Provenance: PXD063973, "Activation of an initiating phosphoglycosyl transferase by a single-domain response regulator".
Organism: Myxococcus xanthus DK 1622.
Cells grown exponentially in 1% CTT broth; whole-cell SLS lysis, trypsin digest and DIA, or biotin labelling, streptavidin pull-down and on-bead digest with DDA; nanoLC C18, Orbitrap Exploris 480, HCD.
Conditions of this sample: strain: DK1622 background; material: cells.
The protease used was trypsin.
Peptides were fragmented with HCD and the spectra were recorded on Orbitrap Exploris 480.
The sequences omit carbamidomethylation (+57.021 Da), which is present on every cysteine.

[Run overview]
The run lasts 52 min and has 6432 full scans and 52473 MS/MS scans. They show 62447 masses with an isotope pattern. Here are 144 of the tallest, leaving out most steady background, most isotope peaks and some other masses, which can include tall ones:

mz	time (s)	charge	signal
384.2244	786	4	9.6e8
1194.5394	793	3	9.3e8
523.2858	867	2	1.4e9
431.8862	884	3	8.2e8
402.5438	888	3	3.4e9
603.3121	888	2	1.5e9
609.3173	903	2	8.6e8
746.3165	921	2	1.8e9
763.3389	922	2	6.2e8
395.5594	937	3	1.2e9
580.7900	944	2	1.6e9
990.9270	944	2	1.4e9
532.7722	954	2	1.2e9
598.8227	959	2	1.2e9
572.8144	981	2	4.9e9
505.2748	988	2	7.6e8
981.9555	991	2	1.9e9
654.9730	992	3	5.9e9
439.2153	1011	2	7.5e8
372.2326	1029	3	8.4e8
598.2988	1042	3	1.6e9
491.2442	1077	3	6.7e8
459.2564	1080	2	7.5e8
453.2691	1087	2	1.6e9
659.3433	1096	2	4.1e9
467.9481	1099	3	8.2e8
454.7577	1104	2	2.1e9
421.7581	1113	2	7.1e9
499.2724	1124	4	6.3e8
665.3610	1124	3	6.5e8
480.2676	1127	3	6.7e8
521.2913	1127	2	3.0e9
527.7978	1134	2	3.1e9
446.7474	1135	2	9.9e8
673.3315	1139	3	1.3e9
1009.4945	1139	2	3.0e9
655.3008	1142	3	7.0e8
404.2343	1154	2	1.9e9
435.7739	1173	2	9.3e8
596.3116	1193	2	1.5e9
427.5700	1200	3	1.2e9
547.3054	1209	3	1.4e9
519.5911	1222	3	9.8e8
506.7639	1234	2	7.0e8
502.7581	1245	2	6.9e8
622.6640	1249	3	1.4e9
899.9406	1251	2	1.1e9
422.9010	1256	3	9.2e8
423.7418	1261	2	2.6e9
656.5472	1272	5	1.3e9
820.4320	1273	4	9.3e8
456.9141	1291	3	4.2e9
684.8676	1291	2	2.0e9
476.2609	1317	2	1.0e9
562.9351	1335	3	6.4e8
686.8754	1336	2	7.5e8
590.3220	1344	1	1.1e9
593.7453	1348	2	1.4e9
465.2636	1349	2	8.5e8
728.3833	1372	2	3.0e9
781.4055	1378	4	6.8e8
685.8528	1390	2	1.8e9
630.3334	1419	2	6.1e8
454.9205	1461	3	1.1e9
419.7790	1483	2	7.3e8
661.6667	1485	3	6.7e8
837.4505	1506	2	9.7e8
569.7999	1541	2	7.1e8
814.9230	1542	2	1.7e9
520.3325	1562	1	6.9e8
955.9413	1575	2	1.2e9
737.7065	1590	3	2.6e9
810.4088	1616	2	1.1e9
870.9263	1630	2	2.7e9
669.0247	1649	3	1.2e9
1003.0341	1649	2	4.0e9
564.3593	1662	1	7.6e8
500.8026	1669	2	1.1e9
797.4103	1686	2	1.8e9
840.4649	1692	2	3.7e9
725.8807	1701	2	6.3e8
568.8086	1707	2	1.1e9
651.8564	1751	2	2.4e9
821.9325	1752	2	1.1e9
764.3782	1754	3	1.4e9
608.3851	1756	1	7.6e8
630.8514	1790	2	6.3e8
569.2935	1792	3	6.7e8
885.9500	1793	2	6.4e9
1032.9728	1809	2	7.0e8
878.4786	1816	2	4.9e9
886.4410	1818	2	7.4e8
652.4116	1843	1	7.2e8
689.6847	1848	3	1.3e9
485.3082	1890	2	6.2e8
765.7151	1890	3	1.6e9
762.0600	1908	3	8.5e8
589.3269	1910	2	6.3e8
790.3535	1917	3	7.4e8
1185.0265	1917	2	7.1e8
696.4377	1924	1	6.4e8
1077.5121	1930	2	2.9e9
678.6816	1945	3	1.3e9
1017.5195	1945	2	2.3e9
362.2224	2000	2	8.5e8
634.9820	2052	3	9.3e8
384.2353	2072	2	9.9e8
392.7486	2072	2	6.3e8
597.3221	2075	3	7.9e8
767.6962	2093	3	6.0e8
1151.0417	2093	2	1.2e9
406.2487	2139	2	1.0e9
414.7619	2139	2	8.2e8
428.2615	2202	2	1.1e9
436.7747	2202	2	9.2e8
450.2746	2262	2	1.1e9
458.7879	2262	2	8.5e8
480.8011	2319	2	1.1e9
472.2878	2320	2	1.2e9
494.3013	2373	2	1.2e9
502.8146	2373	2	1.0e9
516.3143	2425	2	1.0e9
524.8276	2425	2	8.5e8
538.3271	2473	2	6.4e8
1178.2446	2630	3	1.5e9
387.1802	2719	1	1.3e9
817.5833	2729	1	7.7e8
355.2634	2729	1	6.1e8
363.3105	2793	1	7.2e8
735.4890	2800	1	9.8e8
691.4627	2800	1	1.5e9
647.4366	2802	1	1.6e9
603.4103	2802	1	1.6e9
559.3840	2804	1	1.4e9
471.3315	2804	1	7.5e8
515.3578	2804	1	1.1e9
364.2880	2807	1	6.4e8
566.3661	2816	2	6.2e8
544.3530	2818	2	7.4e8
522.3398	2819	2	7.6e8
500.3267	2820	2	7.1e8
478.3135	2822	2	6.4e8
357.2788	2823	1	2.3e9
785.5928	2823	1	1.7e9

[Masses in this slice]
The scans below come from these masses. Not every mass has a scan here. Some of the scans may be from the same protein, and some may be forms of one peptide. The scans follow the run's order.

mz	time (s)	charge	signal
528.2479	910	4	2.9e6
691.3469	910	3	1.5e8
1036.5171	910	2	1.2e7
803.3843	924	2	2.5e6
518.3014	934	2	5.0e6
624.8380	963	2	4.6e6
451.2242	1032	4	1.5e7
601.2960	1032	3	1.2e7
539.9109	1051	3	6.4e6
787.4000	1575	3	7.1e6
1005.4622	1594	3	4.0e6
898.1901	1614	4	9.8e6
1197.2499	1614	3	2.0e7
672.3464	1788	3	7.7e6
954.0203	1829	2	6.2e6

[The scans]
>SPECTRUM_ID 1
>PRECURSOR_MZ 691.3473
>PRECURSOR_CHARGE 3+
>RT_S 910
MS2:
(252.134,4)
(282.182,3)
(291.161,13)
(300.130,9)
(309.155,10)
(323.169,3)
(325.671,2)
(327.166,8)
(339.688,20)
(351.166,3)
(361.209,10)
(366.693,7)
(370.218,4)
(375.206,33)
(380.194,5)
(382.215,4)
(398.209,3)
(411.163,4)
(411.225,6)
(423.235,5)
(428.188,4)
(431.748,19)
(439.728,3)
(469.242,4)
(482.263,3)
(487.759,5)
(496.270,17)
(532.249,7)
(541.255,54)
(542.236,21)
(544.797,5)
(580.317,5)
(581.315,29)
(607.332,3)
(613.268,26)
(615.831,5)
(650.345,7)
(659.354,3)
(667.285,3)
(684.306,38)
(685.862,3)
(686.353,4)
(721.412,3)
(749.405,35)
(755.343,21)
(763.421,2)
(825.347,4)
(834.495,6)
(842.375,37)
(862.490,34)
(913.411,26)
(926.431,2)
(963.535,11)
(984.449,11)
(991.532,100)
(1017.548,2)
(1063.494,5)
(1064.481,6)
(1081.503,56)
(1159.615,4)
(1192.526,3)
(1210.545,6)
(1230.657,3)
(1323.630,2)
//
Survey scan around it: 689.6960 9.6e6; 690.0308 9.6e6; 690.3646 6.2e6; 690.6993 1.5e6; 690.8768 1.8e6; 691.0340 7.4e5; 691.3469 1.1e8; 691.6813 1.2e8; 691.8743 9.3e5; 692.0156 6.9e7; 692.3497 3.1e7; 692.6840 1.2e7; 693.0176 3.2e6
Peak annotations: 300.130 (y3), 428.188 (y4), 542.236 (y5), 613.268 (y6), 684.306 (y7), 755.343 (y8), 842.375 (y9), 913.411 (y10), 984.449 (y11), 1081.503 (y12), 541.255 (y12^2+), 1210.545 (y13), 1323.630 (y14), 370.218 (b3), 581.315 (b5), 291.161 (b5^2+), 339.688 (b6^2+), 749.405 (b7), 375.206 (b7^2+), 862.490 (b8), 431.748 (b8^2+), 991.532 (b9), 496.270 (b9^2+), 544.797 (b10^2+), 1159.615 (b11), 580.317 (b11^2+), 1230.657 (b12), 615.831 (b12^2+), 659.354 (b13^2+), 411.163 (y4-NH3), 667.285 (y7-NH3), 825.347 (y9-NH3), 1063.494 (y12-H2O), 1064.481 (y12-NH3), 532.249 (y12-H2O^2+), 1192.526 (y13-H2O), 366.693 (b7-NH3^2+), 423.235 (b8-NH3^2+), 487.759 (b9-NH3^2+), 650.345 (b13-H2O^2+), 685.862 (b14-H2O^2+), 686.353 (b14-NH3^2+), 721.412 (a7), 834.495 (a8), 963.535 (a9), 282.182 (int(PAL)), 309.155 (int(PNP)), 327.166 (int(PAAS)), 380.194 (int(PNPA)), 411.225 (int(PALE)), 469.242 (int(PAASAA))
Match: VRNPNPALEPAASAAANQGSH, high, 99%
Source protein: Molybdopterin oxidoreductase, iron-sulfur binding subunit (MXAN_6079, Q1CZF9)

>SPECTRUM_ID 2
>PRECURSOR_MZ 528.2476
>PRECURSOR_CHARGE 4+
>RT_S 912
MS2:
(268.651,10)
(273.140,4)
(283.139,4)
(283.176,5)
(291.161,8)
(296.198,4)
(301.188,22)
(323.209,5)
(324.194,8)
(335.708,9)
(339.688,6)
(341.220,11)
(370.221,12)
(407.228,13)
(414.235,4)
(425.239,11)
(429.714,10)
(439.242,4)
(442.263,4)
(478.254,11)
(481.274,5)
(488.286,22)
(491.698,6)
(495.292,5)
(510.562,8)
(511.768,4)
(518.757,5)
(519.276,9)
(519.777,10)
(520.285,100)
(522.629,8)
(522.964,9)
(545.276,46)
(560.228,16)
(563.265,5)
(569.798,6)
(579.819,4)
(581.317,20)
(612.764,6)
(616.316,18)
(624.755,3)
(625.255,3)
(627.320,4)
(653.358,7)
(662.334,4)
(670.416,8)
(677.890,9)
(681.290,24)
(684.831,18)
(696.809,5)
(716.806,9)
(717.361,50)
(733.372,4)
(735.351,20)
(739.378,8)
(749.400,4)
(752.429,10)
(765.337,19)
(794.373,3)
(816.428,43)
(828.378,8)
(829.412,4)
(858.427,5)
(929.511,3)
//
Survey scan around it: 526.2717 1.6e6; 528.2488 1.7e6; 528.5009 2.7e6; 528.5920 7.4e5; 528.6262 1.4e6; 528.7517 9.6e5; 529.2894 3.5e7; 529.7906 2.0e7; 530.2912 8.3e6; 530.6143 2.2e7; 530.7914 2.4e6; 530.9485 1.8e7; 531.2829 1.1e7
Peak annotations: no assignments
Match: no confident match

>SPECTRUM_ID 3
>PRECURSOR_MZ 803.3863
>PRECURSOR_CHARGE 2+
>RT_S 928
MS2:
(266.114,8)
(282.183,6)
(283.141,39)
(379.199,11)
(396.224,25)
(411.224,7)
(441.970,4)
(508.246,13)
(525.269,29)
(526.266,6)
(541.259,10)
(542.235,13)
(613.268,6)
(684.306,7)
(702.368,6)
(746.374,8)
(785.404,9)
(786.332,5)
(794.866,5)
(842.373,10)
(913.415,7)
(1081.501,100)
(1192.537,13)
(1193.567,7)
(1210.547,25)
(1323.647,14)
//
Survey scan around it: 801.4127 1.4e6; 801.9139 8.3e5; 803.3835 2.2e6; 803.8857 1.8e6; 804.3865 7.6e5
Relative to scan 1, this peptide measures about 466.26 Da lighter. Recurring here: scan 1's y6, y7, y9, y10, y12, y12^2+, y13 and y14. Shifted by that mass: scan 1's b7 to 283.141 (b3 here), b8 to 396.224 (b4 here), b9 to 525.269 (b5 here).
Peak annotations: 542.235 (y5), 613.268 (y6), 684.306 (y7), 842.373 (y9), 913.415 (y10), 1081.501 (y12), 541.259 (y12^2+), 1210.547 (y13), 1323.647 (y14), 746.374 (y16^2+), 283.141 (b3), 396.224 (b4), 525.269 (b5), 1192.537 (y13-H2O), 266.114 (b3-NH3), 379.199 (b4-NH3), 508.246 (b5-NH3), 794.866 (precursor-NH3^2+), 282.183 (int(PAL)), 411.224 (int(PALE))
Match: NPALEPAASAAANQGSH, high, 99%
Source protein: Molybdopterin oxidoreductase, iron-sulfur binding subunit (MXAN_6079, Q1CZF9)

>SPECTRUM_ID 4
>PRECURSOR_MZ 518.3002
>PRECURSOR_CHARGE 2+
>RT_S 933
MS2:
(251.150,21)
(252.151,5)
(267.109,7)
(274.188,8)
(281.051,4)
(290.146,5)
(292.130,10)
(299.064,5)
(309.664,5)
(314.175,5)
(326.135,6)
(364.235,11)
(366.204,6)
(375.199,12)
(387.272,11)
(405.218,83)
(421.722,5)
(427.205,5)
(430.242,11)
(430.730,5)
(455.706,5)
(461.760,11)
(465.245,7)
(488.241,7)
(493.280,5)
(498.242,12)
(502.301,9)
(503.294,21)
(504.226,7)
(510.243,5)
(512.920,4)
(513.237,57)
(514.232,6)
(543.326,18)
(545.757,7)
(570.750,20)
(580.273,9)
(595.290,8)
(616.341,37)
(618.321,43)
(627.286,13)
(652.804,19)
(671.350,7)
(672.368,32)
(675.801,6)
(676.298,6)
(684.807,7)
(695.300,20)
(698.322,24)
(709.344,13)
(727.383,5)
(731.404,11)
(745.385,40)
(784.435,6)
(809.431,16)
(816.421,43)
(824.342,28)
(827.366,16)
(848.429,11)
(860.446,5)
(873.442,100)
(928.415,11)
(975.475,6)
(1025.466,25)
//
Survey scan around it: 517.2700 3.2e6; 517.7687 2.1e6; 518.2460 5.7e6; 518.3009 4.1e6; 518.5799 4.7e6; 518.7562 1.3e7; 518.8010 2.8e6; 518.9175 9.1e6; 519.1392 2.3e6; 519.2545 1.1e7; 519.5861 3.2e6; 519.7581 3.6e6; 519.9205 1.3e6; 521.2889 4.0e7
Peak annotations: 430.242 (y4), 543.326 (y5), 672.368 (y6), 809.431 (y7), 405.218 (y7^2+), 461.760 (y8^2+), 364.235 (b3), 493.280 (b4)
Match: LLHELGTRP, high, 99%
Source protein: Molybdopterin oxidoreductase, iron-sulfur binding subunit (MXAN_6079, Q1CZF9)

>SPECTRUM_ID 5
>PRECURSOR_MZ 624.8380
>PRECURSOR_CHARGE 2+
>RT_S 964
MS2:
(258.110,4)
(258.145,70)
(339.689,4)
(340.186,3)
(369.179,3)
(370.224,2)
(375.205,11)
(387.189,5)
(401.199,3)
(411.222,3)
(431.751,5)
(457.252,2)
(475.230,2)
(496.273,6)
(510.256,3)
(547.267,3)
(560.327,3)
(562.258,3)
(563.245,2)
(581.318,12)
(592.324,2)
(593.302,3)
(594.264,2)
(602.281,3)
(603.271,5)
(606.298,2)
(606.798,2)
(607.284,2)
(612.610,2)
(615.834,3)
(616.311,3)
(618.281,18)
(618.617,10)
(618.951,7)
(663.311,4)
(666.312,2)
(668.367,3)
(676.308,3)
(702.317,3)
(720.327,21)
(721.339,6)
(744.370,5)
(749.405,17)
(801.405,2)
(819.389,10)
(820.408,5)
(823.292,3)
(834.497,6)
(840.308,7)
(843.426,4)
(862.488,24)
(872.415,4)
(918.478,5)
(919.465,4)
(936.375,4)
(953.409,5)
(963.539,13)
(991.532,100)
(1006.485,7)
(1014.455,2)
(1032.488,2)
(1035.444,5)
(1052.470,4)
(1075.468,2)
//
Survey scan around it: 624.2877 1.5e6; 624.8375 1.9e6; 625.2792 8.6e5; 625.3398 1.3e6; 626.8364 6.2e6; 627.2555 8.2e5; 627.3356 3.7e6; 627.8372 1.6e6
Compared with scan 1, this peptide measures about 823.36 Da lighter. Recurring here: that scan's b5, b6^2+, b7, b7^2+, b8, b8^2+, b9 and b9^2+. Shifted by that mass: that scan's y12 to 258.145 (y3 here), y13 to 387.189 (y4 here).
Peak annotations: 258.145 (y3), 387.189 (y4), 668.367 (y7), 370.224 (b3), 581.318 (b5), 339.689 (b6^2+), 749.405 (b7), 375.205 (b7^2+), 862.488 (b8), 431.751 (b8^2+), 991.532 (b9), 496.273 (b9^2+), 369.179 (y4-H2O), 834.497 (a8), 963.539 (a9), 615.834 (precursor-H2O^2+), 340.186 (int(LEP)), 411.222 (int(PALE))
Match: VRNPNPALEPAA, high, 99%
Source protein: Molybdopterin oxidoreductase, iron-sulfur binding subunit (MXAN_6079, Q1CZF9)

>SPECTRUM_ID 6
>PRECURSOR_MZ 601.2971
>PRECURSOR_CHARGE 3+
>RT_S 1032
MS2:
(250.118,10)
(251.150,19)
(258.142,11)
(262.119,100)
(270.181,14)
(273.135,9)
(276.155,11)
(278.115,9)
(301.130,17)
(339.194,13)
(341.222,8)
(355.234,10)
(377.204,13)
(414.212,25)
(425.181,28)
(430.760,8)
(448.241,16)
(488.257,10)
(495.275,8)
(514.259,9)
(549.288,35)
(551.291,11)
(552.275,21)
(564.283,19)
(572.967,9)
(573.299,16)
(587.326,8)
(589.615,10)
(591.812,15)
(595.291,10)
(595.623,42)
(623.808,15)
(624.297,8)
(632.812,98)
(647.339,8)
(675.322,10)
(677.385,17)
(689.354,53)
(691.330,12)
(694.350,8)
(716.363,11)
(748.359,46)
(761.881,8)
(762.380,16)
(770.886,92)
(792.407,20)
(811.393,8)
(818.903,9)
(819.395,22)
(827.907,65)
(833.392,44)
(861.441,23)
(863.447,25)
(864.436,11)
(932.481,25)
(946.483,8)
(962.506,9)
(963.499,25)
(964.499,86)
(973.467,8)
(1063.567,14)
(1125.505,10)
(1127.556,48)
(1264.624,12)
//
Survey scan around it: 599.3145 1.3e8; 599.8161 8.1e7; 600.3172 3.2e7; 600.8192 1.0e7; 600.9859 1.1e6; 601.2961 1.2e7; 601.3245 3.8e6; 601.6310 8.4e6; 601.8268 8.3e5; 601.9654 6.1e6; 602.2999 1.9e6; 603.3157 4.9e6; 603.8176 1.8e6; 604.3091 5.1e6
Peak annotations: 276.155 (y2), 377.204 (y3), 448.241 (y4), 549.288 (y5), 677.385 (y6), 339.194 (y6^2+), 792.407 (y7), 863.447 (y8), 964.499 (y9), 1127.556 (y10), 564.283 (y10^2+), 1264.624 (y11), 632.812 (y11^2+), 689.354 (y12^2+), 770.886 (y13^2+), 514.259 (y13^3+), 827.907 (y14^2+), 552.275 (y14^3+), 262.119 (b2), 425.181 (b3), 675.322 (b5), 1125.505 (b9), 258.142 (y2-H2O), 946.483 (y9-H2O), 623.808 (y11-H2O^2+), 624.297 (y11-NH3^2+), 761.881 (y13-H2O^2+), 762.380 (y13-NH3^2+), 818.903 (y14-H2O^2+), 595.291 (precursor-H2O^3+), 595.623 (precursor-NH3^3+), 250.118 (int(NY-CO)), 251.150 (int(LH)), 273.135 (int(HY-CO)), 278.115 (int(NY)), 301.130 (int(HY)), 414.212 (int(YLH))
Match: FNYLHYTADKTATEK, high, 99%
Source protein: Molybdopterin oxidoreductase, iron-sulfur binding subunit (MXAN_6079, Q1CZF9)

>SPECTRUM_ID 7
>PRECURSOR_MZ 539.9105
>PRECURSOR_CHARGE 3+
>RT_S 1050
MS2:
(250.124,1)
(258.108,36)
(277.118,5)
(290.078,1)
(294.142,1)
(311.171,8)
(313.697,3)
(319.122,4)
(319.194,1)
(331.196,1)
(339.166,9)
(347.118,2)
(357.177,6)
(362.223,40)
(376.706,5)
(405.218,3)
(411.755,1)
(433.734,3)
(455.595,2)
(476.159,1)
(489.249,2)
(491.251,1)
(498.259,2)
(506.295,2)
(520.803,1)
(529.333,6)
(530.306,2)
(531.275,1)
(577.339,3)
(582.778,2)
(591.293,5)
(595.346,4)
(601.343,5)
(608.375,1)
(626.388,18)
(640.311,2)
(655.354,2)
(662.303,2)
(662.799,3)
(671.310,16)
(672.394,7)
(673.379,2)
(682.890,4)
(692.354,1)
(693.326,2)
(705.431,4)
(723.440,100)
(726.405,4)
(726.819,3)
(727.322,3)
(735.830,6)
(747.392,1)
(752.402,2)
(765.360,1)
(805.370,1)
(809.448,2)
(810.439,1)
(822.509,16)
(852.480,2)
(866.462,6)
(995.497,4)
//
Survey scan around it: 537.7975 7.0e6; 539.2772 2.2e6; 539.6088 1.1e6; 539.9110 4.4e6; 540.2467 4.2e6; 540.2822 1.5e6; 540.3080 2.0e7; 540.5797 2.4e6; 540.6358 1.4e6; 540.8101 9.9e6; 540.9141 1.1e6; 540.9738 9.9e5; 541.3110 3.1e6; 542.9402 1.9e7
Peak annotations: 530.306 (y4), 601.343 (y5), 809.448 (y7), 405.218 (y7^2+), 866.462 (y8), 433.734 (y8^2+), 995.497 (y9), 498.259 (y9^2+), 591.293 (y10^2+), 671.310 (y11^2+), 735.830 (y12^2+), 277.118 (b2), 655.354 (y6-NH3), 489.249 (y9-H2O^2+), 582.778 (y10-NH3^2+), 662.303 (y11-H2O^2+), 662.799 (y11-NH3^2+), 726.819 (y12-H2O^2+), 727.322 (y12-NH3^2+)
Match: FECWEGHAANQIR, high, 99%
Source protein: Ig-like domain-containing protein (MXAN_5752, Q1D0D4)
Looks chimeric with: EQVPPPLTAK (2+), giving 258.108 (b2), 357.177 (b3), 529.333 (y5), 626.388 (y6), 723.440 (y7), 822.509 (y8)

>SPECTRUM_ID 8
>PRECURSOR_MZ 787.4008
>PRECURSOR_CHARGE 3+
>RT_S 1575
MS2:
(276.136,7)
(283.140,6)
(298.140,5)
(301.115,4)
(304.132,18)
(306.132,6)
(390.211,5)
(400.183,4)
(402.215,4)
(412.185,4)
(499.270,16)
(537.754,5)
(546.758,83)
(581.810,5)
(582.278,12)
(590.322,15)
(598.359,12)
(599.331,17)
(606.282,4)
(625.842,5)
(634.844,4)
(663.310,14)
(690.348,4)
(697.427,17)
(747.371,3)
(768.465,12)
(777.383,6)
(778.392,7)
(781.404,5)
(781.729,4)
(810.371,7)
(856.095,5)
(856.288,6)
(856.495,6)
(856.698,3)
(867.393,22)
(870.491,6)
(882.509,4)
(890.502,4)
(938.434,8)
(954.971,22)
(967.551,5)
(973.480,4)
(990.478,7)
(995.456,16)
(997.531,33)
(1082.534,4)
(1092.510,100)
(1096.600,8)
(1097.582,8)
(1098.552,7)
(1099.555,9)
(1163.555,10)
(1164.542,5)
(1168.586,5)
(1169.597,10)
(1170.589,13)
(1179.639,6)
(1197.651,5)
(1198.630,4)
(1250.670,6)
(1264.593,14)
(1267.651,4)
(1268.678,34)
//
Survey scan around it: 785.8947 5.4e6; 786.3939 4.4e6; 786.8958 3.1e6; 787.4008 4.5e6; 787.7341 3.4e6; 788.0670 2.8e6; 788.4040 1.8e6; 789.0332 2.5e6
Peak annotations: 390.211 (y3), 606.282 (y5), 663.310 (y6), 810.371 (y7), 867.393 (y8), 938.434 (y9), 995.456 (y10), 1092.510 (y11), 546.758 (y11^2+), 1163.555 (y12), 582.278 (y12^2+), 1264.593 (y13), 598.359 (b6), 697.427 (b7), 768.465 (b8), 882.509 (b9), 997.531 (b10), 499.270 (b10^2+), 1096.600 (b11), 1197.651 (b12), 599.331 (b12^2+), 1268.678 (b13), 634.844 (b13^2+), 537.754 (y11-H2O^2+), 1179.639 (b12-H2O), 590.322 (b12-H2O^2+), 1250.670 (b13-H2O), 625.842 (b13-H2O^2+), 781.404 (precursor-H2O^3+), 781.729 (precursor-NH3^3+), 276.136 (int(AGF)), 283.140 (int(PGAG)), 301.115 (int(AND)), 400.183 (int(VAND))
Match: KGLDAIVANDVTAPGAGFGTDTNR, high, 99%
Source protein: Coenzyme A biosynthesis bifunctional protein CoaBC (coaBC, Q1D455)

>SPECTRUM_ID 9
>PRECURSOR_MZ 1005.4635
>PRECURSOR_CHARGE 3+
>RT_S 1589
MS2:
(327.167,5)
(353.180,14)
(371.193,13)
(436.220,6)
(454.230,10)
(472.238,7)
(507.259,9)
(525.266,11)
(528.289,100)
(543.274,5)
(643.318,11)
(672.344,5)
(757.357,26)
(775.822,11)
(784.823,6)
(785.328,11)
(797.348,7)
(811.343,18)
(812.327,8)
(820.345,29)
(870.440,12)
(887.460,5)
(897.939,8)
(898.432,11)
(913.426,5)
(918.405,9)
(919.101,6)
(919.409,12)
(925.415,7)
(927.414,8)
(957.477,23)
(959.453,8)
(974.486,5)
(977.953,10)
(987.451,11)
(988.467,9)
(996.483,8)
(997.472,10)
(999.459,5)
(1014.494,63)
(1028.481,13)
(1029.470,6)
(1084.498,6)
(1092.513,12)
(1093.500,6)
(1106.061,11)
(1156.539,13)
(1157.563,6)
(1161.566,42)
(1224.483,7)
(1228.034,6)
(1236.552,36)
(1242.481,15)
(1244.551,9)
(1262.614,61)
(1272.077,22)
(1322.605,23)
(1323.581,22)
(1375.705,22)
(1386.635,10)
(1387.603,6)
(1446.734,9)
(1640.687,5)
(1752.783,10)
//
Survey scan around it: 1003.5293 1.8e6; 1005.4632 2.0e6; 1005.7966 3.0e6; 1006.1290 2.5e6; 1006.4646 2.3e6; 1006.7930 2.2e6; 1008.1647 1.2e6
Peak annotations: no assignments
Match: no peptide assigned

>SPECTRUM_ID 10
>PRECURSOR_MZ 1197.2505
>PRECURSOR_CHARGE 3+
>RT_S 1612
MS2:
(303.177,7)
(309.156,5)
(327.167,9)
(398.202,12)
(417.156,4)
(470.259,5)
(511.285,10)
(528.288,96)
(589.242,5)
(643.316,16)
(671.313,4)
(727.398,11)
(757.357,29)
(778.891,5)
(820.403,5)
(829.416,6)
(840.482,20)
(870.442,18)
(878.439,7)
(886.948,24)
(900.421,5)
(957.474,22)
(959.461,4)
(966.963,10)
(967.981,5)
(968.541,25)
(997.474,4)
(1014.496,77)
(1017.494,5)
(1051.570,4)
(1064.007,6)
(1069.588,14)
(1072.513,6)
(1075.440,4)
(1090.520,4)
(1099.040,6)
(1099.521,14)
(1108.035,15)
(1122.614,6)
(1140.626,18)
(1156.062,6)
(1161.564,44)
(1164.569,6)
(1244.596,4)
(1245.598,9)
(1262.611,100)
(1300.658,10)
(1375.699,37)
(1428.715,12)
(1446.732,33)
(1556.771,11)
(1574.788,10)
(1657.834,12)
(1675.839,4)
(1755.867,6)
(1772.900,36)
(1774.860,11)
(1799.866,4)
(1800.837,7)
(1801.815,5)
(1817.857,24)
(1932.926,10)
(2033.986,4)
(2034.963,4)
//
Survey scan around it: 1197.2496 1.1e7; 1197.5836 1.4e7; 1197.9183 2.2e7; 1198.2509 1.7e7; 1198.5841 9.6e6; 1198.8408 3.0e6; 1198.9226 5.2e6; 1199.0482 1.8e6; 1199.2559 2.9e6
Peak annotations: 303.177 (y2), 528.288 (y4), 643.316 (y5), 757.357 (y6), 870.442 (y7), 957.474 (y8), 1014.496 (y9), 1161.564 (y10), 1262.611 (y11), 1375.699 (y12), 1446.732 (y13), 1574.788 (y14), 1675.839 (y15), 1772.900 (y16), 886.948 (y16^2+), 1932.926 (y17), 966.963 (y17^2+), 2033.986 (y18), 1017.494 (y18^2+), 470.259 (b4), 727.398 (b6), 840.482 (b7), 968.541 (b8), 1069.588 (b9), 1140.626 (b10), 1300.658 (b11), 1428.715 (b12), 1556.771 (b13), 778.891 (b13^2+), 1657.834 (b14), 829.416 (b14^2+), 1817.857 (b15), 1072.513 (b18^2+), 1108.035 (b19^2+), 1164.569 (b20^2+), 997.474 (y9-NH3), 1244.596 (y11-H2O), 1755.867 (y16-NH3), 878.439 (y16-NH3^2+), 1051.570 (b9-H2O), 1122.614 (b10-H2O), 820.403 (b14-H2O^2+), 1800.837 (b15-NH3), 900.421 (b15-H2O^2+), 1099.521 (b19-NH3^2+), 1156.062 (b20-NH3^2+), 309.156 (int(PTQ-H2O)), 327.167 (int(PTQ)), 398.202 (int(PTQA)), 417.156 (int(CQQ)), 511.285 (int(PTQAI))
Match: LINEKELQTACQQTCPTQAITFGSLNDPQQR, high, 99%
Source protein: Molybdopterin oxidoreductase, iron-sulfur binding subunit (MXAN_6079, Q1CZF9)

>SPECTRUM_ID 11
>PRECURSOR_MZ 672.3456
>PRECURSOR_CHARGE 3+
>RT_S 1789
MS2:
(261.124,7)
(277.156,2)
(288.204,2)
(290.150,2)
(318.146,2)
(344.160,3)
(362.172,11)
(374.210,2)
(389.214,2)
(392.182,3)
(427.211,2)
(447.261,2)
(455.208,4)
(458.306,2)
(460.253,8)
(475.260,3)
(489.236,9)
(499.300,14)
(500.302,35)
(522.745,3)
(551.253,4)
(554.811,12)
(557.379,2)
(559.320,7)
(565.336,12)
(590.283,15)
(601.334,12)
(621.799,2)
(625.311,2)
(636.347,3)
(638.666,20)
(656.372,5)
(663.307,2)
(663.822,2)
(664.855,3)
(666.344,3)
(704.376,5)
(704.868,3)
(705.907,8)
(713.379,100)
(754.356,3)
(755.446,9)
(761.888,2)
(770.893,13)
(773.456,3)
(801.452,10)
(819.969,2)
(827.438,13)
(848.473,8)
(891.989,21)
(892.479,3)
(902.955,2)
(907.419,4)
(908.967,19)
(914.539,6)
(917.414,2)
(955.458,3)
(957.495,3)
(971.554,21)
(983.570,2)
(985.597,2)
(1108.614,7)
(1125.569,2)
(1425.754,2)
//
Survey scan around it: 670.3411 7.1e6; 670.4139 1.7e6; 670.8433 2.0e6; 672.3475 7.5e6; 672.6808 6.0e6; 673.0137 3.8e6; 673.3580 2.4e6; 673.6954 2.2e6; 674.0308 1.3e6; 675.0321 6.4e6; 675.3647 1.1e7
Peak annotations: 290.150 (y2), 389.214 (y3), 460.253 (y4), 559.320 (y5), 801.452 (y7), 914.539 (y8), 971.554 (y9), 1108.614 (y10), 554.811 (y10^2+), 636.347 (y11^2+), 664.855 (y12^2+), 1425.754 (y13), 713.379 (y13^2+), 770.893 (y14^2+), 827.438 (y15^2+), 908.967 (y16^2+), 957.495 (y17^2+), 638.666 (y17^3+), 362.172 (b3), 475.260 (b4), 590.283 (b5), 907.419 (b8), 522.745 (b9^2+), 551.253 (b10^2+), 704.376 (y13-H2O^2+), 704.868 (y13-NH3^2+), 761.888 (y14-H2O^2+), 344.160 (b3-H2O), 663.307 (b12-H2O^2+), 447.261 (a4), 666.344 (precursor-H2O^3+), 261.124 (int(PY)), 277.156 (int(YL)), 318.146 (int(PGY)), 374.210 (int(PYL)), 392.182 (int(YLD)), 455.208 (int(PGYH)), 489.236 (int(PYLD)), 625.311 (int(PGYHGL))
Match: TPYLDPGYHGLELVAVDR, high, 99%
Source protein: Ig-like domain-containing protein (MXAN_5752, Q1D0D4)

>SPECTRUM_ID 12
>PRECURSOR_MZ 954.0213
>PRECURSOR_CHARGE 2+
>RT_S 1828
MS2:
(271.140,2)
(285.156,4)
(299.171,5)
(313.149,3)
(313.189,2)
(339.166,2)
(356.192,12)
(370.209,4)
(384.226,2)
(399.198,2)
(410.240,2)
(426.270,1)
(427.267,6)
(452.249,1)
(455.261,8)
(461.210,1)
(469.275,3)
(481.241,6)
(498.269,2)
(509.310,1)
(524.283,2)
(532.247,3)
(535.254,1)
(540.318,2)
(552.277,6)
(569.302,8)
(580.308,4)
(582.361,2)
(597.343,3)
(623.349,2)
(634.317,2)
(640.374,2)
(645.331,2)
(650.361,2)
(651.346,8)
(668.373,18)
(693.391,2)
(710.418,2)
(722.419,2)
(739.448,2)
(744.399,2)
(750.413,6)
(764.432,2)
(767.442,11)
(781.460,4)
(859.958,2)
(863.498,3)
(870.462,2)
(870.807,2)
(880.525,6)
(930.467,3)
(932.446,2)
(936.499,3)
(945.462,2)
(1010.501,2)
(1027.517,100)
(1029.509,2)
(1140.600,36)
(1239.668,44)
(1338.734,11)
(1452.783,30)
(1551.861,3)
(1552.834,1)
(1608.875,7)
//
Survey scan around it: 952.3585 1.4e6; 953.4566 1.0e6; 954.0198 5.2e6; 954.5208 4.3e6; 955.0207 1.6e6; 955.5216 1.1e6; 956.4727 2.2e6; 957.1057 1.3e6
Peak annotations: 461.210 (y4), 532.247 (y5), 645.331 (y6), 744.399 (y7), 930.467 (y9), 1027.517 (y10), 1140.600 (y11), 1239.668 (y12), 1338.734 (y13), 1452.783 (y14), 1551.861 (y15), 1608.875 (y16), 299.171 (b3), 356.192 (b4), 455.261 (b5), 569.302 (b6), 668.373 (b7), 767.442 (b8), 880.525 (b9), 859.958 (y17-H2O^2+), 339.166 (b4-NH3), 552.277 (b6-NH3), 650.361 (b7-H2O), 651.346 (b7-NH3), 750.413 (b8-NH3), 863.498 (b9-NH3), 427.267 (a5), 640.374 (a7), 739.448 (a8), 271.140 (int(GVN)), 285.156 (int(VQG)), 313.189 (int(VNV)), 370.209 (int(GVNV)), 384.226 (int(VQGV)), 399.198 (int(QGVN)), 426.270 (int(NVVI))
Match: AVQGVNVVIPGEVLANDGR, high, 99%
Source protein: Ig-like domain-containing protein (MXAN_5752, Q1D0D4)

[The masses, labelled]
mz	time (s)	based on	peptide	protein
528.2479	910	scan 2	no label	-
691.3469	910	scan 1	VRNPNPALEPAASAAANQGSH	Molybdopterin oxidoreductase, iron-sulfur binding subunit (Q1CZF9)
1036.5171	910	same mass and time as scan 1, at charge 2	VRNPNPALEPAASAAANQGSH	Molybdopterin oxidoreductase, iron-sulfur binding subunit (Q1CZF9)
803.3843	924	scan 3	NPALEPAASAAANQGSH	Molybdopterin oxidoreductase, iron-sulfur binding subunit (Q1CZF9)
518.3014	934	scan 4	LLHELGTRP	Molybdopterin oxidoreductase, iron-sulfur binding subunit (Q1CZF9)
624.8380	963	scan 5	VRNPNPALEPAA	Molybdopterin oxidoreductase, iron-sulfur binding subunit (Q1CZF9)
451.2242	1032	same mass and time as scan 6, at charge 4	FNYLHYTADKTATEK	Molybdopterin oxidoreductase, iron-sulfur binding subunit (Q1CZF9)
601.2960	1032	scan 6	FNYLHYTADKTATEK	Molybdopterin oxidoreductase, iron-sulfur binding subunit (Q1CZF9)
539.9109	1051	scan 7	FECWEGHAANQIR	Ig-like domain-containing protein (Q1D0D4)
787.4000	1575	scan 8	KGLDAIVANDVTAPGAGFGTDTNR	coaBC
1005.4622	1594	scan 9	no label	-
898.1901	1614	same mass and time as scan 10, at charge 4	LINEKELQTACQQTCPTQAITFGSLNDPQQR	Molybdopterin oxidoreductase, iron-sulfur binding subunit (Q1CZF9)
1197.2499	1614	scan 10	LINEKELQTACQQTCPTQAITFGSLNDPQQR	Molybdopterin oxidoreductase, iron-sulfur binding subunit (Q1CZF9)
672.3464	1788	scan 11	TPYLDPGYHGLELVAVDR	Ig-like domain-containing protein (Q1D0D4)
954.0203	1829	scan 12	AVQGVNVVIPGEVLANDGR	Ig-like domain-containing protein (Q1D0D4)

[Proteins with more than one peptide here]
- Scans 1, 3, 4, 5, 6 and 10: 6 peptides of Molybdopterin oxidoreductase, iron-sulfur binding subunit (MXAN_6079, Q1CZF9). These scans cover residues 933-947, 985-1015, 1028-1036 and 1044-1064 of its 1064 residues.
- Scans 7, 11 and 12: 3 peptides of Ig-like domain-containing protein (MXAN_5752, Q1D0D4). These scans cover residues 52-70 and 171-201 of its 344 residues.